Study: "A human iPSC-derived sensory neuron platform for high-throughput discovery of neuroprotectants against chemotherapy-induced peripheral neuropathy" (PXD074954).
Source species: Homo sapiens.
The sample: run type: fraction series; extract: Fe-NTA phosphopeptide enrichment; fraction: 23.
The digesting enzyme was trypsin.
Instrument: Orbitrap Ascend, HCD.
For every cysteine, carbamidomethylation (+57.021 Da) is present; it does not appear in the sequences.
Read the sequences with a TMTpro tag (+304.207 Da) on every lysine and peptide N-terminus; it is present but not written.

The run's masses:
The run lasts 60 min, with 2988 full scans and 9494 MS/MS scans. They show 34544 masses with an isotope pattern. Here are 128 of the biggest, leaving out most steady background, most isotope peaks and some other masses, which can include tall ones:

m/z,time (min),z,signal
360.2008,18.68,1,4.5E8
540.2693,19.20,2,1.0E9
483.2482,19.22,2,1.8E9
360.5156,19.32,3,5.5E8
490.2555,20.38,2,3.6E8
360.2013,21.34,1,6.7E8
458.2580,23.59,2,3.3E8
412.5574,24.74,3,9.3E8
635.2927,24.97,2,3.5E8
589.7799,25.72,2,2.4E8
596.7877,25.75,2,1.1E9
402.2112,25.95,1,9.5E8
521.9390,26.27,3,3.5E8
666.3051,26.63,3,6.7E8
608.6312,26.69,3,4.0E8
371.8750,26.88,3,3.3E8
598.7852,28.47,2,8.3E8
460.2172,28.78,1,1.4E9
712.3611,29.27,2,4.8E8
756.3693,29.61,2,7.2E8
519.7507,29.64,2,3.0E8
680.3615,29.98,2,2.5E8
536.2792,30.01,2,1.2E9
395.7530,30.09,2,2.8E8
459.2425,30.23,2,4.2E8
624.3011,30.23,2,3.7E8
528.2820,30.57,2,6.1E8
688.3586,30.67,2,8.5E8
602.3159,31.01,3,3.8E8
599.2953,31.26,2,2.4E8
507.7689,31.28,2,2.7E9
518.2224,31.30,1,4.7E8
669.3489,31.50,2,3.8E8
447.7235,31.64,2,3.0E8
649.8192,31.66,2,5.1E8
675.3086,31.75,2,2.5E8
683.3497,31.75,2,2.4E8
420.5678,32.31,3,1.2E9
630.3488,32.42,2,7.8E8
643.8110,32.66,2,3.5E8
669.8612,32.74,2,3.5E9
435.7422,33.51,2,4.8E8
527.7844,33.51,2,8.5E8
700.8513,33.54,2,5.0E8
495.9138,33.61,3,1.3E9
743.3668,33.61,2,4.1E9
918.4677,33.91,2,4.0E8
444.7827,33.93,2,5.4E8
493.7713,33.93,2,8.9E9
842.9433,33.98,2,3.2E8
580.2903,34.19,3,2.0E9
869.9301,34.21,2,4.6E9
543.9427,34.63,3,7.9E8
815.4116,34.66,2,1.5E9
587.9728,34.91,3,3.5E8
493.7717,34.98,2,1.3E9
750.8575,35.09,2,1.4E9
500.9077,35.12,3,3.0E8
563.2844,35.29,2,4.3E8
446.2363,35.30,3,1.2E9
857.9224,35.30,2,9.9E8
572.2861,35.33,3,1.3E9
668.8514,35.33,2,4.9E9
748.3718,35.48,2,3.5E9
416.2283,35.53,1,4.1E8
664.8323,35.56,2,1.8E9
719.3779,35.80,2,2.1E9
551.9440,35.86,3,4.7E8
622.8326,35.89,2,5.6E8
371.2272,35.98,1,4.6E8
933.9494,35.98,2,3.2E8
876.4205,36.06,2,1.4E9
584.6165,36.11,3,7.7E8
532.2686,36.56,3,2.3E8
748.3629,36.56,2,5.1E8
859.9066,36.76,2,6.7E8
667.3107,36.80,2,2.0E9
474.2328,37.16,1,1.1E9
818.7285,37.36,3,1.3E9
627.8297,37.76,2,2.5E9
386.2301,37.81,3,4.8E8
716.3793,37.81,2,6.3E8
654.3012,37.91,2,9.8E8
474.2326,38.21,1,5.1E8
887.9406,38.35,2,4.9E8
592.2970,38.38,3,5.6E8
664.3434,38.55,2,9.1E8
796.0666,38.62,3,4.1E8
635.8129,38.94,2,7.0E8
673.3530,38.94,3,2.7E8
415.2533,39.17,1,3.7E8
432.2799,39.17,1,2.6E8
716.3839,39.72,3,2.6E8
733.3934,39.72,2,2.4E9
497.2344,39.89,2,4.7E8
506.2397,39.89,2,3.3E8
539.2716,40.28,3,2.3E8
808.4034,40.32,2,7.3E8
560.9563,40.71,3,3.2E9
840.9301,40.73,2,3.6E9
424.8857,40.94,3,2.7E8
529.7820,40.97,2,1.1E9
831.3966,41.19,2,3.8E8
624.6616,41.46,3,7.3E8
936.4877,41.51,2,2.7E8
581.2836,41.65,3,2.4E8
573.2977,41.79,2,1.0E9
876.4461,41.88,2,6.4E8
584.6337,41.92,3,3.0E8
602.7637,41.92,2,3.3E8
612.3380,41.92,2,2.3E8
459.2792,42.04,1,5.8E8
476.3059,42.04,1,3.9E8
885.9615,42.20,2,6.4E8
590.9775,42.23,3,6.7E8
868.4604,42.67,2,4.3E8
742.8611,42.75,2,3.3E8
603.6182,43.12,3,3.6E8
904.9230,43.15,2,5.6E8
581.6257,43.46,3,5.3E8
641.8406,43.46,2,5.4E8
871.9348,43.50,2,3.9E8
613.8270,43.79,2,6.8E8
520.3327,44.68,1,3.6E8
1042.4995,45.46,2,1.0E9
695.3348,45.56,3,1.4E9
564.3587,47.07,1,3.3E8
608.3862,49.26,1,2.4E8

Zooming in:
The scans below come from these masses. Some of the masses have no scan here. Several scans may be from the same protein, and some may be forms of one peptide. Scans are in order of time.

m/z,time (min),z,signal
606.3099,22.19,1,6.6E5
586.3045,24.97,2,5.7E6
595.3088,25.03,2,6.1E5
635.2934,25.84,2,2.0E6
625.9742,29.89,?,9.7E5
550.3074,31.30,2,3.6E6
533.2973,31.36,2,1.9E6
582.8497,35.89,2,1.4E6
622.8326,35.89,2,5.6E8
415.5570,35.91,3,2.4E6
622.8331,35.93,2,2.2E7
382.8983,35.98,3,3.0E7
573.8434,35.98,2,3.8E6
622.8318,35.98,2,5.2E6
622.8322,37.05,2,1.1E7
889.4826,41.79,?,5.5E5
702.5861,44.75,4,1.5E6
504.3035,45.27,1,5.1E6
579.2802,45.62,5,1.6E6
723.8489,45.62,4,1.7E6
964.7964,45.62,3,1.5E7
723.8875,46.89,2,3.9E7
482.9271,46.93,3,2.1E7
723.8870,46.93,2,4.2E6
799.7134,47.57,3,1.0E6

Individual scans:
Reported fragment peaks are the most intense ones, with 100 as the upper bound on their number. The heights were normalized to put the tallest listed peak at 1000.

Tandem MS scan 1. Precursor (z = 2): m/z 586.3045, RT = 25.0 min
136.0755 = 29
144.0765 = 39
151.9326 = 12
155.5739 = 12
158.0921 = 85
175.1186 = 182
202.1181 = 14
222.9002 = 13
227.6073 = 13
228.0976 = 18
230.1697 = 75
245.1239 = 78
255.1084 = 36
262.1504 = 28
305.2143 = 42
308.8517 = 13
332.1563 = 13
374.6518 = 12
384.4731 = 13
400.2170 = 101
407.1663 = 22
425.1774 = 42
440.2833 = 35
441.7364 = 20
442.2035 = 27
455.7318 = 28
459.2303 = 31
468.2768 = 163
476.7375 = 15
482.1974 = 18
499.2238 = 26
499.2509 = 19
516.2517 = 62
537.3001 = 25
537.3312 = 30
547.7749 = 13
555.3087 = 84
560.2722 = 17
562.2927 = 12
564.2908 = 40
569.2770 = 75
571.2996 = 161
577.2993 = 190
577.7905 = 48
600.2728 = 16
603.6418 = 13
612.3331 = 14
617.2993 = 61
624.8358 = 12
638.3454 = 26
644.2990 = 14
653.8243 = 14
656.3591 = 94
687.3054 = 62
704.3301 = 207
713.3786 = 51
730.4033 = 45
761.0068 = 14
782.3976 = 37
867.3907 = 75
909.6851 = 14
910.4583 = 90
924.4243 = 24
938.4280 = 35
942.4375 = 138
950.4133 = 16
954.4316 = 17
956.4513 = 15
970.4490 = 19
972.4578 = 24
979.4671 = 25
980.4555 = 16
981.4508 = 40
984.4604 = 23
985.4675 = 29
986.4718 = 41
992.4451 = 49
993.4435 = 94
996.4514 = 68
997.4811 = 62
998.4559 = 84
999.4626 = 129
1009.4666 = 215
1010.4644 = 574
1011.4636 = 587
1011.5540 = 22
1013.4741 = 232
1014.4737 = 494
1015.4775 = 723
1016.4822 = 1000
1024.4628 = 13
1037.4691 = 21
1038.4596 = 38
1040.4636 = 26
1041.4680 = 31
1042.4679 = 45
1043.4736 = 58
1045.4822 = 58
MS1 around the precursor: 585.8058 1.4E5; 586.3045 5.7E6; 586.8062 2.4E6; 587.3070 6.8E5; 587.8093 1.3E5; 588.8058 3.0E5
Match: YSTGS(-h2o)QSR (high, 90%)
Protein: Adhesion G protein-coupled receptor L3 (ADGRL3, Q9HAR2)
Fragment annotation:
y1 175.12
y2 262.15
y4 459.23
y5 516.25
y6 617.30
y7 704.33
b1 468.28
b2 555.31
b3 656.36
b4 713.38
b5 782.40
b6 910.46
b7 997.48
y1-NH3 158.09
y2-NH3 245.12
y4-NH3 442.20
y5-NH3 499.22
y6-NH3 600.27
y7-NH3 687.31
b2-H2O 537.30
b3-H2O 638.35
b7-NH3 980.46
a1 440.28
precursor-H2O 2+ 577.30
precursor-NH3 2+ 577.79
internal TGS(-h2o) 228.10
internal GS(-h2o)Q 255.11
immonium Y 136.08
tag ion 305.21

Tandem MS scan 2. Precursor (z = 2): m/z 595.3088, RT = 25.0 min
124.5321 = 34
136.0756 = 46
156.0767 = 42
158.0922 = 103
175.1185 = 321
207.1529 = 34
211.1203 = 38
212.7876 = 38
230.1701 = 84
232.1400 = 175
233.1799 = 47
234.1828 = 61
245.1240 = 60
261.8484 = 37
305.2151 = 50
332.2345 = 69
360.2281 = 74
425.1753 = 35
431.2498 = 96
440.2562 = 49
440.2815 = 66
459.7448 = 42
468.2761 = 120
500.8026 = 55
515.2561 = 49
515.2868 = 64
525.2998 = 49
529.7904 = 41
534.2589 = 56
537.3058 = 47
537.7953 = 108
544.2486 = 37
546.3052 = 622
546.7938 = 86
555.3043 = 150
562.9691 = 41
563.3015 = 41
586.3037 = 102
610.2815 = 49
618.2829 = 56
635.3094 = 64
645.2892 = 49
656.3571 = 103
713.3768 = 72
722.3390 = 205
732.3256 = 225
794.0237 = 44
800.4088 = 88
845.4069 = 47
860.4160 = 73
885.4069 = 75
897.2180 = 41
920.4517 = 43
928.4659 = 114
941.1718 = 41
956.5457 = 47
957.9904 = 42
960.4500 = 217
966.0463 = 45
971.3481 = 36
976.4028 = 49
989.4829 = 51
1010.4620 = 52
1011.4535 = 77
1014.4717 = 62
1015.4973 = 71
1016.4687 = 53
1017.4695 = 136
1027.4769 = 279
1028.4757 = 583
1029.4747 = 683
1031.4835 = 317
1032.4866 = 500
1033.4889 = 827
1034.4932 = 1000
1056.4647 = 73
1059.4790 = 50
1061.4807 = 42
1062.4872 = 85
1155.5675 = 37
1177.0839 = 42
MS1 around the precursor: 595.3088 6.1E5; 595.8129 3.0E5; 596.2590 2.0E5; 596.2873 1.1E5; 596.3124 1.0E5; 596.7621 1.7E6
Compared with scan 1, the neutral mass is about 18.01 Da heavier. The peaks in common include that scan's b1, b2, b3, b4 and y1. Shifted by that mass: that scan's b5 to 800.41, b6 to 928.47, b7 to 1015.50, y5 to 534.26, y6 to 635.31.
Match: YSTGSQSR (very high, 99%)
Protein: Adhesion G protein-coupled receptor L3 (ADGRL3, Q9HAR2)
Fragment annotation:
y1 175.12
y5 534.26
y6 635.31
y7 722.34
b1 468.28
b2 555.30
b3 656.36
b4 713.38
b5 800.41
b6 928.47
b7 1015.50
y1-NH3 158.09
y2-NH3 245.12
y6-NH3 618.28
a1 440.28
precursor-H2O 2+ 586.30
immonium Y 136.08
tag ion 305.22

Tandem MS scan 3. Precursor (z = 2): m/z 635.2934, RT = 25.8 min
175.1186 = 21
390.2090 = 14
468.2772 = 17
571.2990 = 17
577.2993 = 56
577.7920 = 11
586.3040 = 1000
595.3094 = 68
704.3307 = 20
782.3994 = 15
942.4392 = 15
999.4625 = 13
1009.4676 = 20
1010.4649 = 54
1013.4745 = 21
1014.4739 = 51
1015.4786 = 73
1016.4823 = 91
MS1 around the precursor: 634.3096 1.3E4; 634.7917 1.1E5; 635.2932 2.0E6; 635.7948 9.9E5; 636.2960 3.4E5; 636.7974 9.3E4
Match: YS(ph)TGSQSR (very low, 35%); else YSTGS(ph)QSR (very low, 35%); else YST(ph)GSQSR (very low, 20%)
Protein: Adhesion G protein-coupled receptor L3 (ADGRL3, Q9HAR2)
Fragment annotation (first sequence):
y1 175.12
y3 390.21
b1 468.28
y7-H3PO4 704.33
b5-H3PO4 782.40
precursor-H3PO4 2+ 586.30

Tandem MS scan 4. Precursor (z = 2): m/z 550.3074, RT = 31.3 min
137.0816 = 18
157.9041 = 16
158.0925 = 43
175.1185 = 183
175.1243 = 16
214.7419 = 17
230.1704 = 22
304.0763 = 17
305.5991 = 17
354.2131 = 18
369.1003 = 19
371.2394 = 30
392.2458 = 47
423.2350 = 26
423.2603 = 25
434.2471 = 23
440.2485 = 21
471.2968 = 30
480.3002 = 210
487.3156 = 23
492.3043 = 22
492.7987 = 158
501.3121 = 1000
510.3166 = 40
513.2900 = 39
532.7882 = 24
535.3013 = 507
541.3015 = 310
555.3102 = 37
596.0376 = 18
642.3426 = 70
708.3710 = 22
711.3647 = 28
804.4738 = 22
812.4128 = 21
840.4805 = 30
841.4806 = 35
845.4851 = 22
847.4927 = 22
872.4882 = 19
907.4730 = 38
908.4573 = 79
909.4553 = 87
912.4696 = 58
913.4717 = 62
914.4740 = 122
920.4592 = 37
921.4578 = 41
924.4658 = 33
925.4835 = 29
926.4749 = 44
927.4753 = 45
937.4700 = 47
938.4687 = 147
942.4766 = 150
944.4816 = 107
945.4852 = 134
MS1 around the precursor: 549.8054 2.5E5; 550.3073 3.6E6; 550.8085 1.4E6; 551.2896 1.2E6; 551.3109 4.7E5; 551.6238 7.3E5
Match: SYSST(-h2o)LR (moderate, 65%)
Protein: Myotubularin-related protein 10 (MTMR10, Q9NXD2), if the peptide is right
Fragment annotation:
y1 175.12
y3 371.24
y6 708.37
b1 392.25
b2 555.31
b3 642.34
b5 812.41
b6 925.48
y1-NH3 158.09
y3-NH3 354.21
b4-H2O 711.36
b6-H2O 907.47
precursor-H2O 2+ 541.30

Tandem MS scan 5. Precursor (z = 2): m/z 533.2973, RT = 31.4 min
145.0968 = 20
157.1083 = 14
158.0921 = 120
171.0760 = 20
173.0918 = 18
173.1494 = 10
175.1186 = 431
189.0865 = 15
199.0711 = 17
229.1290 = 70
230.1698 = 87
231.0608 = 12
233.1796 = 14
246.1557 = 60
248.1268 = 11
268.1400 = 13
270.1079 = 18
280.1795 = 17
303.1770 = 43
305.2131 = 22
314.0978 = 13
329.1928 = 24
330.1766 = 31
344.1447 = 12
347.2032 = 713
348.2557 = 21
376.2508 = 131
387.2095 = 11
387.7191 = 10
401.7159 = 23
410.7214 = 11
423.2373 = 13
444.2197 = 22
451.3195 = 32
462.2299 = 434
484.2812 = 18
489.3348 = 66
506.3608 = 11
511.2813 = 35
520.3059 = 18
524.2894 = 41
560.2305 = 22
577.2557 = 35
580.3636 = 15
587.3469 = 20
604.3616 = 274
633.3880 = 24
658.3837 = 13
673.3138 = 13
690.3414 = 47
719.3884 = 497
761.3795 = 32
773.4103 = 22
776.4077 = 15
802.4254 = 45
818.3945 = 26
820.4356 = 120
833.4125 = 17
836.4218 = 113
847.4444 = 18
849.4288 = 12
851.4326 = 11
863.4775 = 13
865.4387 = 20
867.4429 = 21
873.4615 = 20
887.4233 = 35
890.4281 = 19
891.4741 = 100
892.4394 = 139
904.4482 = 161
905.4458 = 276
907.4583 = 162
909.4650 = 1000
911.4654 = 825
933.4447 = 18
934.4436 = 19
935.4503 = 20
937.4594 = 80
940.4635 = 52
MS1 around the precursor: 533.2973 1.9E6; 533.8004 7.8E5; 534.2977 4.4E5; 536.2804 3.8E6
Match: ALDDTAR (very high, 99%)
Protein: Lamin-B1 (LMNB1, P20700)
Fragment annotation:
y1 175.12
y2 246.16
y3 347.20
y4 462.23
y5 577.26
y6 690.34
b1 376.25
b2 489.33
b3 604.36
b4 719.39
b5 820.44
b6 891.47
y1-H2O 157.11
y1-NH3 158.09
y2-NH3 229.13
y3-H2O 329.19
y3-NH3 330.18
y4-H2O 444.22
y5-NH3 560.23
y6-NH3 673.31
b5-H2O 802.43
b6-H2O 873.46
a1 348.26
a6 863.48
precursor-H2O 2+ 524.29
internal TA-CO 145.10
internal TA 173.09
internal DD 231.06
internal LDD 344.14
tag ion 305.21

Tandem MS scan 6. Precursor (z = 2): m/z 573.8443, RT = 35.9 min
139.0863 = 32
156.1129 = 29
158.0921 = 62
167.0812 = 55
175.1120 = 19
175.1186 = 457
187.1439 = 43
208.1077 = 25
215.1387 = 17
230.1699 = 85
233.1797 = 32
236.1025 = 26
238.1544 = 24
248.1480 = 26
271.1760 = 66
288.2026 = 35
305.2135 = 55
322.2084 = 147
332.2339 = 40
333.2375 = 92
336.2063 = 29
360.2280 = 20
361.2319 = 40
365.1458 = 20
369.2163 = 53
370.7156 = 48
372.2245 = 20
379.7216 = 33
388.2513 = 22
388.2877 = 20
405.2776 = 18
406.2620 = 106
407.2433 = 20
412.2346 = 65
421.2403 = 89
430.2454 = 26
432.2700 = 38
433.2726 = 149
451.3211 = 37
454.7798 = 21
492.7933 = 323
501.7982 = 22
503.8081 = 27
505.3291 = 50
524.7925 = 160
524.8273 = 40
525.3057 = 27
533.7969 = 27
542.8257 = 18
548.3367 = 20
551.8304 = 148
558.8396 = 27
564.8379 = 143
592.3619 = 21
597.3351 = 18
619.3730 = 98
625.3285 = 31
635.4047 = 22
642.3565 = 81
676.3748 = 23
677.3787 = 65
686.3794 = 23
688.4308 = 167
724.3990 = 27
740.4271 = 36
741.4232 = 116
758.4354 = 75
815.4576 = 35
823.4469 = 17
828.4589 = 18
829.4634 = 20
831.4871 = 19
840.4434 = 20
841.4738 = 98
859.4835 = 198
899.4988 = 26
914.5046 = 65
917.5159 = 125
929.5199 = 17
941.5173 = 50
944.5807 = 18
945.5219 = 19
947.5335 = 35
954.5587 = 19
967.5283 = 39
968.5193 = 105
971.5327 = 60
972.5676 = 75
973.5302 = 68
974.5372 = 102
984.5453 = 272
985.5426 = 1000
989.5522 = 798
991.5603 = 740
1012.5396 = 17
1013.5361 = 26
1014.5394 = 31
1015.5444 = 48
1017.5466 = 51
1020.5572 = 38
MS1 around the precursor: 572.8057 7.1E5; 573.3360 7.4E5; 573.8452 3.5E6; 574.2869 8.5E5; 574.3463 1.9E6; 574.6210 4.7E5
Match: TVSPS(-h2o)TIR (moderate, 80%); else TVS(-h2o)PSTIR (very low, 5%)
Protein: Deubiquitinating protein VCPIP1 (VCPIP1, Q96JH7)
Fragment annotation (first sequence):
y1 175.12
y2 288.20
y6 642.36
y7 741.42
b1 406.26
b2 505.33
b3 592.36
b5 758.44
b6 859.48
b7 972.57
y1-NH3 158.09
y2-NH3 271.18
y3-NH3 372.22
y6-NH3 625.33
y7-NH3 724.40
b5-H2O 740.43
b6-H2O 841.47
b7-H2O 954.56
a6 831.49
precursor-H2O 2+ 564.84
tag ion 305.21

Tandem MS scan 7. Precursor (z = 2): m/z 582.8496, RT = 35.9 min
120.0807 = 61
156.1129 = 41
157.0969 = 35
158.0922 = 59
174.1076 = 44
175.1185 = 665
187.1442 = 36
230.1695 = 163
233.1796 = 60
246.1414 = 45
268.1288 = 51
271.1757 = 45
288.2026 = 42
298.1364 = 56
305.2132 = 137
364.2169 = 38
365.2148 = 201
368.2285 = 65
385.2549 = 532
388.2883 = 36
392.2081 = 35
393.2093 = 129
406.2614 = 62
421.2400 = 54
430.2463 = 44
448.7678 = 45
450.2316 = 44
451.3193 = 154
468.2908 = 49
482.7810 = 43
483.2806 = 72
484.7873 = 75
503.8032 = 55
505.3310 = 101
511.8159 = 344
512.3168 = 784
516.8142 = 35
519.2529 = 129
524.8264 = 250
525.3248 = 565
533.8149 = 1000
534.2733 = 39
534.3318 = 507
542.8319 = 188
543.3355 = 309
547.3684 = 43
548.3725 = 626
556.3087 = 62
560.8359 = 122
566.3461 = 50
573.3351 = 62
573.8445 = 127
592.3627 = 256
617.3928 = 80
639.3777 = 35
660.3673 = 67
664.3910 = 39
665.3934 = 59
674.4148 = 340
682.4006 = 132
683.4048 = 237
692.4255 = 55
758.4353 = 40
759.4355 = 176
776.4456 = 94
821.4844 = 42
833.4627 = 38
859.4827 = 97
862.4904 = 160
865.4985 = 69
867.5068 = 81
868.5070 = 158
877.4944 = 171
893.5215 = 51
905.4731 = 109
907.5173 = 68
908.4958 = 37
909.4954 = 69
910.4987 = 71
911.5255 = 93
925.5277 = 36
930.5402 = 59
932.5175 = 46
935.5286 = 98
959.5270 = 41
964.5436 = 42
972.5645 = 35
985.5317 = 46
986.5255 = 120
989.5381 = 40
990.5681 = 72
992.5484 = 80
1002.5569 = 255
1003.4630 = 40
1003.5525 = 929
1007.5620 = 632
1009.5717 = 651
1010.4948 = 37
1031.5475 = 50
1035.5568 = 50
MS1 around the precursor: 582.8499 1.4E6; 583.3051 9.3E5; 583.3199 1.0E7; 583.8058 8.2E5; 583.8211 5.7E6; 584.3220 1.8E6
Match: TVSPSTIR (high, 90%)
Protein: Deubiquitinating protein VCPIP1 (VCPIP1, Q96JH7)
Fragment annotation:
y1 175.12
y2 288.20
y5 573.34
y6 660.37
y7 759.44
b1 406.26
b2 505.33
b3 592.36
b5 776.45
b6 877.49
y1-NH3 158.09
y2-NH3 271.18
y5-NH3 556.31
b5-H2O 758.44
b6-H2O 859.48
b7-H2O 972.56
precursor-H2O 2+ 573.84
tag ion 305.21

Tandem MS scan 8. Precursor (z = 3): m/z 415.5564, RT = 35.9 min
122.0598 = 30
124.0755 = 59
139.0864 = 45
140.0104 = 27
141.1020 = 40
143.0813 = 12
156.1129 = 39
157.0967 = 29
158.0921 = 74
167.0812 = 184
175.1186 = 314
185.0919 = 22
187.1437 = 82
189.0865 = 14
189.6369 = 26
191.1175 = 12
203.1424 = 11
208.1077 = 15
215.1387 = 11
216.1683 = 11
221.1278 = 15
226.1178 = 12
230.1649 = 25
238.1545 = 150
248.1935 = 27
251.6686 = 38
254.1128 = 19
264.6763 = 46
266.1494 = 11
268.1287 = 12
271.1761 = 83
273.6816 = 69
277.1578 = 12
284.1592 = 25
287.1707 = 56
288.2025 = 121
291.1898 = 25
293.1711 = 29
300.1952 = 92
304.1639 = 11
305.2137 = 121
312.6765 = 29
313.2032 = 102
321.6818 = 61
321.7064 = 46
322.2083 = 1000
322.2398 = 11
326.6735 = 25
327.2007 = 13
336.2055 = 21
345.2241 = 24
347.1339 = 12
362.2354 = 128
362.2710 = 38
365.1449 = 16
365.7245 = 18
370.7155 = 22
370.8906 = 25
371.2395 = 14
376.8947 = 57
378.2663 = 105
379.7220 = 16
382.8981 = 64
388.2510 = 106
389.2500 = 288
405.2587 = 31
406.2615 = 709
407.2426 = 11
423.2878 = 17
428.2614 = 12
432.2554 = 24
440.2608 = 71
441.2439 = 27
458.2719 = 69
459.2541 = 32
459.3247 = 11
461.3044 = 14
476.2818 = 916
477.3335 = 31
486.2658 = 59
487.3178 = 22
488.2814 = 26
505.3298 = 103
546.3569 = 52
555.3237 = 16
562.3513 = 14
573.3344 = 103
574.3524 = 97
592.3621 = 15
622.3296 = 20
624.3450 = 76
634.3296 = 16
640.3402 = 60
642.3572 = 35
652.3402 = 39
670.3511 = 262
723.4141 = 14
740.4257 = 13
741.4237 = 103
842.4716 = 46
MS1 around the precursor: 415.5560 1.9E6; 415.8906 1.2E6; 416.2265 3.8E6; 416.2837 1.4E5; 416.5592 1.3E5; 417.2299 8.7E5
Compared with scan 7, the neutral mass is about 79.96 Da heavier. The peaks in common include scan 7's b1, b2, y1, y2 and y5.
Match: TVS(ph)PSTIR (very high, 99%)
Protein: Deubiquitinating protein VCPIP1 (VCPIP1, Q96JH7)
Fragment annotation:
y1 175.12
y2 288.20
y3 389.25
y4 476.28
y5 573.33
y5 2+ 287.17
b1 406.26
b2 505.33
y1-NH3 158.09
y2-NH3 271.18
y3-H2O 371.24
y4-H2O 458.27
y4-NH3 459.25
y5-H2O 555.32
y6-H3PO4 642.36
y6-H3PO4 2+ 321.68
y7-H3PO4 741.42
b2-H2O 487.32
b3-H3PO4 574.35
a1 378.27
a2 477.33
precursor-H3PO4 3+ 382.90
internal PS-CO 157.10
internal PS-H2O 167.08
internal PS 185.09
internal TI-CO 187.14
internal ST 189.09
internal TI 215.14
tag ion 305.21

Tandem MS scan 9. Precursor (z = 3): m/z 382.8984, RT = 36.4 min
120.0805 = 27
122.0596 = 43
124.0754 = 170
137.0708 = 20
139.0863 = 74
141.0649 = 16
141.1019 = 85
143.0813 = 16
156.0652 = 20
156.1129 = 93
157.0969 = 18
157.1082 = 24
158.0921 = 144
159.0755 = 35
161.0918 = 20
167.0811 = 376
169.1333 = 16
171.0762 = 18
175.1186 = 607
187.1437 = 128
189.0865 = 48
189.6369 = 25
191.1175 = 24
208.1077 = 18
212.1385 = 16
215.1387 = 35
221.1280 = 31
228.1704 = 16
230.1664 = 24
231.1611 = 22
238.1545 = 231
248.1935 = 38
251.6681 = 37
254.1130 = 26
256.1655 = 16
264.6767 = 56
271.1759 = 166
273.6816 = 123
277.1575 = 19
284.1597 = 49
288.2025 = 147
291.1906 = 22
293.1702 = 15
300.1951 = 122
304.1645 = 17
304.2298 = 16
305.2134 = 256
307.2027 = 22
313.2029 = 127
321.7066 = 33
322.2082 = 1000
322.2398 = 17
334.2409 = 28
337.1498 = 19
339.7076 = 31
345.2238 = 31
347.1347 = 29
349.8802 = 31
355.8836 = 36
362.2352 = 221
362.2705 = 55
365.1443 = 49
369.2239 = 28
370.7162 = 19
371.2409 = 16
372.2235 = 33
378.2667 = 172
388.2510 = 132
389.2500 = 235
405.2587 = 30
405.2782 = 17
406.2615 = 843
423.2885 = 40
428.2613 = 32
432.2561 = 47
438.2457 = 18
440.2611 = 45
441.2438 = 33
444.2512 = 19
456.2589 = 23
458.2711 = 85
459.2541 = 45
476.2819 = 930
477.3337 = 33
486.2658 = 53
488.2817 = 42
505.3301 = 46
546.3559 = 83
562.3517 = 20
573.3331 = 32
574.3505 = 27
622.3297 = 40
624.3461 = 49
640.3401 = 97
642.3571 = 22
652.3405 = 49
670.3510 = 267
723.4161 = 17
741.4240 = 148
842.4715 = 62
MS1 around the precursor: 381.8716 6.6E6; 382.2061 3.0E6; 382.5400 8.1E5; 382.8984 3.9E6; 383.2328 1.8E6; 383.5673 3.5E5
Compared with scan 7, this peptide measures about 18.01 Da lighter. The peaks in common include that scan's b1, b2, y1, y2 and y5. Shifted by that mass: scan 7's b3 to 574.35, y6 to 642.36, y7 to 741.42.
Match: TVS(-h2o)PSTIR (high, 85%)
Protein: Deubiquitinating protein VCPIP1 (VCPIP1, Q96JH7)
Fragment annotation:
y1 175.12
y2 288.20
y3 389.25
y4 476.28
y5 573.33
y6 642.36
y7 741.42
b1 406.26
b2 505.33
b3 574.35
y1-H2O 157.11
y1-NH3 158.09
y2-NH3 271.18
y3-H2O 371.24
y3-NH3 372.22
y4-H2O 458.27
y4-NH3 459.25
y6-H2O 624.35
y7-H2O 723.42
a1 378.27
a2 477.33
a3 546.36
internal S(-h2o)P-CO 139.09
internal ST-CO 161.09
internal S(-h2o)P 167.08
internal ST-H2O 171.08
internal TI-CO 187.14
internal ST 189.09
internal TI 215.14
internal S(-h2o)PS 254.11
tag ion 305.21

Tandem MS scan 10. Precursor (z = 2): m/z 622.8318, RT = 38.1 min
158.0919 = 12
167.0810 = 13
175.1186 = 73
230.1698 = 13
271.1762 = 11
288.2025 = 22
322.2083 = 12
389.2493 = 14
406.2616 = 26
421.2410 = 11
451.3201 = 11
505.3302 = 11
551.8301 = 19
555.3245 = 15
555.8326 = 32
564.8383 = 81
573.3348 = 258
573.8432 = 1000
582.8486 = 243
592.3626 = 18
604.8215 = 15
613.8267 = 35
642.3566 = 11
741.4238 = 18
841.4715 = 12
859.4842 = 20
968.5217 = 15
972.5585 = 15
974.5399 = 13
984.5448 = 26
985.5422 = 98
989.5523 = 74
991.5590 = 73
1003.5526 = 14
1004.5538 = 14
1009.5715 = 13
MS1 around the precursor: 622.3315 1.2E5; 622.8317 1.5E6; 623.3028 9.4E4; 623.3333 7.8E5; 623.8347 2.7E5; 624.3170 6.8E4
Same neutral mass as scan 8, at another charge, but 2 min later. Shared peaks include scan 8's b1, b2, y1, y2, y3 and y5.
Match: TVS(ph)PSTIR (moderate, 80%); else TVSPS(ph)TIR (very low, 15%)
Protein: Deubiquitinating protein VCPIP1 (VCPIP1, Q96JH7)
Fragment annotation (first sequence):
y1 175.12
y2 288.20
y3 389.25
y5 573.33
b1 406.26
b2 505.33
y1-NH3 158.09
y2-NH3 271.18
y5-H2O 555.32
y6-H3PO4 642.36
y7-H3PO4 741.42
b6-H3PO4 859.48
b7-H3PO4 972.56
precursor-H3PO4 2+ 573.84
precursor-H2O 2+ 613.83

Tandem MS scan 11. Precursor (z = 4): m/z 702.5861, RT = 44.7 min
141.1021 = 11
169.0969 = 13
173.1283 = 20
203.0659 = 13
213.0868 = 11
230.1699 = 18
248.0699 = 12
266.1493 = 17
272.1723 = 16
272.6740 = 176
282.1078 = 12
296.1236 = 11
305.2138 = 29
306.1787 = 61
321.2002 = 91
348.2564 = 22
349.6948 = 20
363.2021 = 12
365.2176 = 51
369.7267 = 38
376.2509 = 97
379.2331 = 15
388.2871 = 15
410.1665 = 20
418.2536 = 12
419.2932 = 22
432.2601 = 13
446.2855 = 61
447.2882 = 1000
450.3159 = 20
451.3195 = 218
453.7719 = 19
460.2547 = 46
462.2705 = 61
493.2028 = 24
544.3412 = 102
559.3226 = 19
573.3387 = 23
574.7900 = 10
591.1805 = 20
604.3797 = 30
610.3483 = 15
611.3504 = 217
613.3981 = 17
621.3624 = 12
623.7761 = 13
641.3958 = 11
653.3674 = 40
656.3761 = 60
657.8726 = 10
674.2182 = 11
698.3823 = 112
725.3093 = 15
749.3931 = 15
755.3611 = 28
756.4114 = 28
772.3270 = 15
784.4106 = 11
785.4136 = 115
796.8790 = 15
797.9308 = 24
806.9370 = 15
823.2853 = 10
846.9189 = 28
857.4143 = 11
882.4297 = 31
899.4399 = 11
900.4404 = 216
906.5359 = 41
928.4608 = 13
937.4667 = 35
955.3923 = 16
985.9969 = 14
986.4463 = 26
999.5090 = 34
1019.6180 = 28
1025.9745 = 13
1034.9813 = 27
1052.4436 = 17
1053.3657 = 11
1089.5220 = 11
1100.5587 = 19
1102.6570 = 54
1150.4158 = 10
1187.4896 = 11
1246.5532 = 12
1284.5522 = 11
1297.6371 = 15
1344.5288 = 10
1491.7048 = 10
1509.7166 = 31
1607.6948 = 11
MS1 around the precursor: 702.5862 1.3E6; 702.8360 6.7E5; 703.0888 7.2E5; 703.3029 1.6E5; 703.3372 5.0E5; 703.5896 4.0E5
Match: AAPPPPALT(ph)PDS(ph)QTVDSSCK (high, 95%); else AAPPPPALT(ph)PDSQT(ph)VDSSCK (very low, 5%)
Protein: Splicing factor, arginine/serine-rich 19 (SCAF1, Q9H7N4)
Fragment annotation (first sequence):
y1 451.32
y2 611.35
y2 2+ 306.18
y3 698.38
y3 2+ 349.69
y4 785.41
y5 900.44
y6 999.51
y7 1100.56
y11 1607.69
b1 376.25
b2 447.29
b3 544.34
b4 641.40
b7 906.54
b8 1019.62
y5-H2O 882.43
y9-H3PO4 1297.64
y11-H3PO4 1509.72
y11-H3PO4 2+ 755.36
y15-H3PO4 2+ 986.45
y16-H3PO4 2+ 1034.98
b9-H3PO4 1102.66
a1 348.26
a2 419.29
a4 613.40
internal AP-CO 141.10
internal AP 169.10
internal DS 203.07
internal PD 213.09
internal SC 248.07
internal APP 266.15
internal APPP 363.20
internal PPAL 379.23
internal PPPPA 460.25
internal PPPPAL 573.34
tag ion 305.21

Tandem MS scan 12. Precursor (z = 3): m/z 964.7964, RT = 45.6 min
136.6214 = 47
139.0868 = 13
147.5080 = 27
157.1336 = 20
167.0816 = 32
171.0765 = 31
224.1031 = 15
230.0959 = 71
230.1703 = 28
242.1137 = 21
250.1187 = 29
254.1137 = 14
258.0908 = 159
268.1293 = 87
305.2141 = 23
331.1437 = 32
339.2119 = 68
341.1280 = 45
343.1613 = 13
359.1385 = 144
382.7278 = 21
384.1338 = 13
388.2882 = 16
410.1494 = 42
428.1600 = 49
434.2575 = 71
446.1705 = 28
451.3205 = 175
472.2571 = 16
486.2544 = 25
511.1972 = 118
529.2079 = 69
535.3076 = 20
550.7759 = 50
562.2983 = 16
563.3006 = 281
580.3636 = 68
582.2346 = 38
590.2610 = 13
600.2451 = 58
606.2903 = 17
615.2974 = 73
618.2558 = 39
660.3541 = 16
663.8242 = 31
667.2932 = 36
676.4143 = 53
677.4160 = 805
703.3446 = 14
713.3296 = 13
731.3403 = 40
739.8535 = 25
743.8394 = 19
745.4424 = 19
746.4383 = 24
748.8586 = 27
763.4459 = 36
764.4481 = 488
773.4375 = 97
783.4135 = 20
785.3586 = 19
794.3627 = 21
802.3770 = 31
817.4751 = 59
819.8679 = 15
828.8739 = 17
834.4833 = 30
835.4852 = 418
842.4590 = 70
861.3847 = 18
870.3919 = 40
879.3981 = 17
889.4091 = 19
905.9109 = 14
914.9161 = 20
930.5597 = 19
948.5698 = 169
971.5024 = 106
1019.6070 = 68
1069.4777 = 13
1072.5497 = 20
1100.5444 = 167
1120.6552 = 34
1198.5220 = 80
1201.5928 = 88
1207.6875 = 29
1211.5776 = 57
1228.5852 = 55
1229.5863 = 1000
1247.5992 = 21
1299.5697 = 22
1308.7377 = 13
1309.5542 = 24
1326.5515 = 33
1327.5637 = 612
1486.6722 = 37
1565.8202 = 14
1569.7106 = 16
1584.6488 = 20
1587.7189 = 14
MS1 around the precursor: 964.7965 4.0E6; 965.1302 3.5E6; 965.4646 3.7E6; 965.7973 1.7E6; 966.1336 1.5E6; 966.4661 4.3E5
Match: EEPLS(ph)EEEPCTSTAIASPEK (very high, 99%)
Protein: Nucleolar protein 58 (NOP58, Q9Y2X3)
Fragment annotation:
y1 451.32
y2 580.36
y3 677.42
y3 2+ 339.21
y4 764.45
y4 2+ 382.73
y5 835.49
y6 948.57
y7 1019.61
y8 1120.66
y9 1207.69
y10 1308.74
y12 1565.82
y12 2+ 783.41
b1 434.26
b2 563.30
b3 660.35
b4 773.44
b6 1069.48
b7 1198.52
b8 1327.56
b10 1584.65
y4-H2O 746.44
y5-H2O 817.48
y6-H2O 930.56
b5-H3PO4 842.46
b6-H3PO4 971.50
b7-H3PO4 1100.54
b8-H3PO4 1229.59
b8-H2O 1309.55
b10-H3PO4 1486.67
b11-H3PO4 1587.72
a2 535.31
a4 745.44
a8 1299.57
internal PC-CO 230.10
internal PC 258.09
internal PCT-H2O 341.13
internal PCT 359.14
internal PCTS 446.17
internal PCTSTA 618.26
tag ion 305.21

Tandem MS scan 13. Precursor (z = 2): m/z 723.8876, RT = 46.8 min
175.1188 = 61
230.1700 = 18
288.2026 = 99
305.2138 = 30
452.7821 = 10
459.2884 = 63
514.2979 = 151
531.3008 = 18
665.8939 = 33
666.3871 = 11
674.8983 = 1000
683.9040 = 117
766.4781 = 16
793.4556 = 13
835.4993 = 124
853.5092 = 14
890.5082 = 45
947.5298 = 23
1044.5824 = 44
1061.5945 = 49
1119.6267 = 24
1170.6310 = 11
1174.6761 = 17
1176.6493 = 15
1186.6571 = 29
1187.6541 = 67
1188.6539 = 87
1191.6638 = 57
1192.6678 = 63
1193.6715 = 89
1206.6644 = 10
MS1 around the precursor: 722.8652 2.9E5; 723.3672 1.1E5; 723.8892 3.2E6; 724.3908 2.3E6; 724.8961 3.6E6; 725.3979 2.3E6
Match: PGPPLS(ph)PEIR (very high, 99%)
Protein: Chromosome alignment-maintaining phosphoprotein 1 (CHAMP1, Q96JM3)
Fragment annotation:
y1 175.12
y2 288.20
y4 514.30
b2 459.29
b5 766.48
y7-H3PO4 793.46
y8-H3PO4 890.51
y9-H3PO4 947.53
b6-H3PO4 835.50
b8-H3PO4 1061.59
b9-H3PO4 1174.68
precursor-H3PO4 2+ 674.90
tag ion 305.21

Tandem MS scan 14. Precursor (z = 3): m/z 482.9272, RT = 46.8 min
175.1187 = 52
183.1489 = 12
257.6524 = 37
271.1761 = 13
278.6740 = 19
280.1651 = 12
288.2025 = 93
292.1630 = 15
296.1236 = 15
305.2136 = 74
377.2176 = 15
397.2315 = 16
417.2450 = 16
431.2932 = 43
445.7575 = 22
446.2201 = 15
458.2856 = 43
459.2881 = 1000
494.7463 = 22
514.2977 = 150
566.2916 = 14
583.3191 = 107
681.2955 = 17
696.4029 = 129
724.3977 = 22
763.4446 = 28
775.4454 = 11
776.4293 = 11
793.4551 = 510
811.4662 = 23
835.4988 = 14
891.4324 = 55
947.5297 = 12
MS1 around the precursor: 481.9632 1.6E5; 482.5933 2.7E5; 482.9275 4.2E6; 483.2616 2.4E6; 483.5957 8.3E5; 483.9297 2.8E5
The same neutral mass as scan 13, at another charge and at about the same time. The peaks in common include that scan's b2, y1, y2 and y4.
Match: PGPPLS(ph)PEIR (very high, 99%)
Protein: Chromosome alignment-maintaining phosphoprotein 1 (CHAMP1, Q96JM3)
Fragment annotation:
y1 175.12
y2 288.20
y3 417.25
y4 514.30
y4 2+ 257.65
y5 681.30
y7 891.43
y7 2+ 446.22
y8 2+ 494.75
b2 459.29
y2-NH3 271.18
y5-H3PO4 583.32
y5-H3PO4 2+ 292.16
y6-H3PO4 696.40
y7-H3PO4 793.46
y7-H3PO4 2+ 397.23
y8-H3PO4 2+ 445.76
y9-H3PO4 947.53
b6-H3PO4 835.50
a2 431.29
tag ion 305.21

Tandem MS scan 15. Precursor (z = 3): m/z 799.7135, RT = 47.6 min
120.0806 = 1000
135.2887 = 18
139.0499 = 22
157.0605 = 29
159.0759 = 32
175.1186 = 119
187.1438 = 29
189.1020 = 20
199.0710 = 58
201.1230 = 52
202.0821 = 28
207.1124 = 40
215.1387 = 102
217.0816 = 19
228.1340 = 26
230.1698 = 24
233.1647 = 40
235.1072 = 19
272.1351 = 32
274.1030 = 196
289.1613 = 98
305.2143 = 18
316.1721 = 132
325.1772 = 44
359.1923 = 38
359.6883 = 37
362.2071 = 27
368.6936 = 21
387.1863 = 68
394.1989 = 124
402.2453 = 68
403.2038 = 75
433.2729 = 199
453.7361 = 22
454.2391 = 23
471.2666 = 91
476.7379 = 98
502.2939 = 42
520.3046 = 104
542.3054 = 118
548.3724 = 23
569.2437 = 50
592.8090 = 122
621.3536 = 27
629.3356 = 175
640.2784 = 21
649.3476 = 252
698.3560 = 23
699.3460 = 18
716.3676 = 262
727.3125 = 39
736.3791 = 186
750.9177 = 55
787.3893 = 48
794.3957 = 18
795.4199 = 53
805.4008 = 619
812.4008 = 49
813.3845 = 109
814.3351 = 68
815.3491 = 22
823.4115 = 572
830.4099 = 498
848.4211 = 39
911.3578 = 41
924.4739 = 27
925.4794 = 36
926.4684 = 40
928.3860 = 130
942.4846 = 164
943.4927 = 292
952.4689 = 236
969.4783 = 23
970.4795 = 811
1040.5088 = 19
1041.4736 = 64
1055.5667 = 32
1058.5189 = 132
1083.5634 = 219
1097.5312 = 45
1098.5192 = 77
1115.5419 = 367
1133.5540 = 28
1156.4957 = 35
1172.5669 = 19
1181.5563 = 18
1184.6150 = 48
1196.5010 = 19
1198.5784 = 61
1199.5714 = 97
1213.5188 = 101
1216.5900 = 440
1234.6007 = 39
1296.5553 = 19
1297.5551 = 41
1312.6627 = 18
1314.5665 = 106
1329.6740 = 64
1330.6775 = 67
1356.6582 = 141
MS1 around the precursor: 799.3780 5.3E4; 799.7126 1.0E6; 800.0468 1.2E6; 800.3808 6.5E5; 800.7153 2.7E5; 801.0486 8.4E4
Match: QSESSFITGDINSSAS(ph)LNR (very high, 99%)
Protein: Adhesion G protein-coupled receptor L3 (ADGRL3, Q9HAR2)
Fragment annotation:
y1 175.12
y2 289.16
y3 402.25
y4 569.24
y5 640.28
y6 727.31
y8 928.39
y9 1041.47
y10 1156.50
y11 1213.52
y12 1314.57
b1 433.27
b2 520.30
b3 649.35
b4 736.38
b5 823.41
b6 970.48
b7 1083.56
b8 1184.62
b10 1356.66
y2-NH3 272.14
y4-H3PO4 471.27
y5-H3PO4 542.31
y6-H3PO4 629.34
y7-H3PO4 716.37
y8-H3PO4 830.41
y8-NH3 911.36
y9-H3PO4 943.49
y10-H3PO4 1058.52
y11-H3PO4 1115.54
y11-NH3 1196.50
y12-H3PO4 1216.59
y12-H2O 1296.56
y13-H3PO4 1329.67
b2-H2O 502.29
b5-H2O 805.40
b6-H2O 952.47
a3 621.35
a5 795.42
a6 942.48
a7 1055.57
internal TG 159.08
internal IT-CO 187.14
internal SE-H2O 199.07
internal NS 202.08
internal SF-CO 207.11
internal IT 215.14
internal SE 217.08
internal IN 228.13
internal SF 235.11
internal TGD 274.10
internal FIT 362.21
internal ITGD 387.19
immonium F 120.08
tag ion 305.21
y13-H3PO4 iso1 1330.68

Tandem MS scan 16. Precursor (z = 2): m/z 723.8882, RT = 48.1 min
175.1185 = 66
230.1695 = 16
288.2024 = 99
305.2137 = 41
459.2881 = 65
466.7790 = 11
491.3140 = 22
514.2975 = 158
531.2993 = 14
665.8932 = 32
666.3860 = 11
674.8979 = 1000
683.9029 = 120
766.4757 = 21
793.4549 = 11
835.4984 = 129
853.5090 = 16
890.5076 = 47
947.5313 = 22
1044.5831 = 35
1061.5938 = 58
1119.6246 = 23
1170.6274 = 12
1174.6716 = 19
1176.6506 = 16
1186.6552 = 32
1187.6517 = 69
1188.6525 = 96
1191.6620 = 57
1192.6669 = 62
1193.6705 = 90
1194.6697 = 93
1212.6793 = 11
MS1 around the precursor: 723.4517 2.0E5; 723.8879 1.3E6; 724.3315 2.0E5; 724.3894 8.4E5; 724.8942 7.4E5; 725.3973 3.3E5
The same precursor as scan 13. Recurring here: that scan's b2, b5, y1, y2 and y4.
Match: PGPPLS(ph)PEIR (very high, 99%)
Protein: Chromosome alignment-maintaining phosphoprotein 1 (CHAMP1, Q96JM3)
Fragment annotation:
y1 175.12
y2 288.20
y4 514.30
b2 459.29
b5 766.48
y7-H3PO4 793.45
y8-H3PO4 890.51
y9-H3PO4 947.53
b6-H3PO4 835.50
b8-H3PO4 1061.59
b9-H3PO4 1174.67
precursor-H3PO4 2+ 674.90
tag ion 305.21

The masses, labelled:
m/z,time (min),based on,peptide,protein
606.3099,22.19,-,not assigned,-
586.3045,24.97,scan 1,YSTGS(-h2o)QSR,ADGRL3
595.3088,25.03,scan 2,YSTGSQSR,ADGRL3
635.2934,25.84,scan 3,YS(ph)TGSQSR (site uncertain),ADGRL3
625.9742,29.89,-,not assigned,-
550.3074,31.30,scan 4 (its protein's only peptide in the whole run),SYSST(-h2o)LR (uncertain),"MTMR10, if the peptide is right (rests on one peptide)"
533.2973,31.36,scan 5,ALDDTAR,LMNB1
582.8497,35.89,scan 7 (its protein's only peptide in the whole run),TVSPSTIR,VCPIP1 (rests on one peptide)
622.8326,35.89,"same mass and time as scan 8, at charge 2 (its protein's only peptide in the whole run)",TVS(ph)PSTIR,VCPIP1 (rests on one peptide)
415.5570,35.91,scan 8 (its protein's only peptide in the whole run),TVS(ph)PSTIR,VCPIP1 (rests on one peptide)
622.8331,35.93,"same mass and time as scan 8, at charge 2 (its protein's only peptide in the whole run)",TVS(ph)PSTIR,VCPIP1 (rests on one peptide)
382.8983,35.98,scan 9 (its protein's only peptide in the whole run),TVS(-h2o)PSTIR,VCPIP1 (rests on one peptide)
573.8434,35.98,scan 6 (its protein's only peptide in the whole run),TVSPS(-h2o)TIR (site uncertain),VCPIP1 (rests on one peptide)
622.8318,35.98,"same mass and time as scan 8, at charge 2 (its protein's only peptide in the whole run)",TVS(ph)PSTIR,VCPIP1 (rests on one peptide)
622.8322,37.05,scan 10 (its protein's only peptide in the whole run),TVS(ph)PSTIR (site uncertain),VCPIP1 (rests on one peptide)
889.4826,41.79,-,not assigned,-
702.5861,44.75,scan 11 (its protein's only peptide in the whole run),AAPPPPALT(ph)PDS(ph)QTVDSSCK (site uncertain),SCAF1 (rests on one peptide)
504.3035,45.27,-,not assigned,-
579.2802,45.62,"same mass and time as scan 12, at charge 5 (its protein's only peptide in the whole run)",EEPLS(ph)EEEPCTSTAIASPEK,NOP58 (rests on one peptide)
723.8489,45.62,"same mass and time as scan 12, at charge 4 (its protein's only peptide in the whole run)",EEPLS(ph)EEEPCTSTAIASPEK,NOP58 (rests on one peptide)
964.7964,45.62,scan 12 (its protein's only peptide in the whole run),EEPLS(ph)EEEPCTSTAIASPEK,NOP58 (rests on one peptide)
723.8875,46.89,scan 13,PGPPLS(ph)PEIR,CHAMP1
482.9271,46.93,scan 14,PGPPLS(ph)PEIR,CHAMP1
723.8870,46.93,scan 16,PGPPLS(ph)PEIR,CHAMP1
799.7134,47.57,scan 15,QSESSFITGDINSSAS(ph)LNR,ADGRL3

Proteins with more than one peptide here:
- Scans 1, 2, 3 and 15: 2 peptides of Adhesion G protein-coupled receptor L3 (ADGRL3, Q9HAR2). These scans cover residues 1144-1151 and 1163-1181 of its 1447 residues.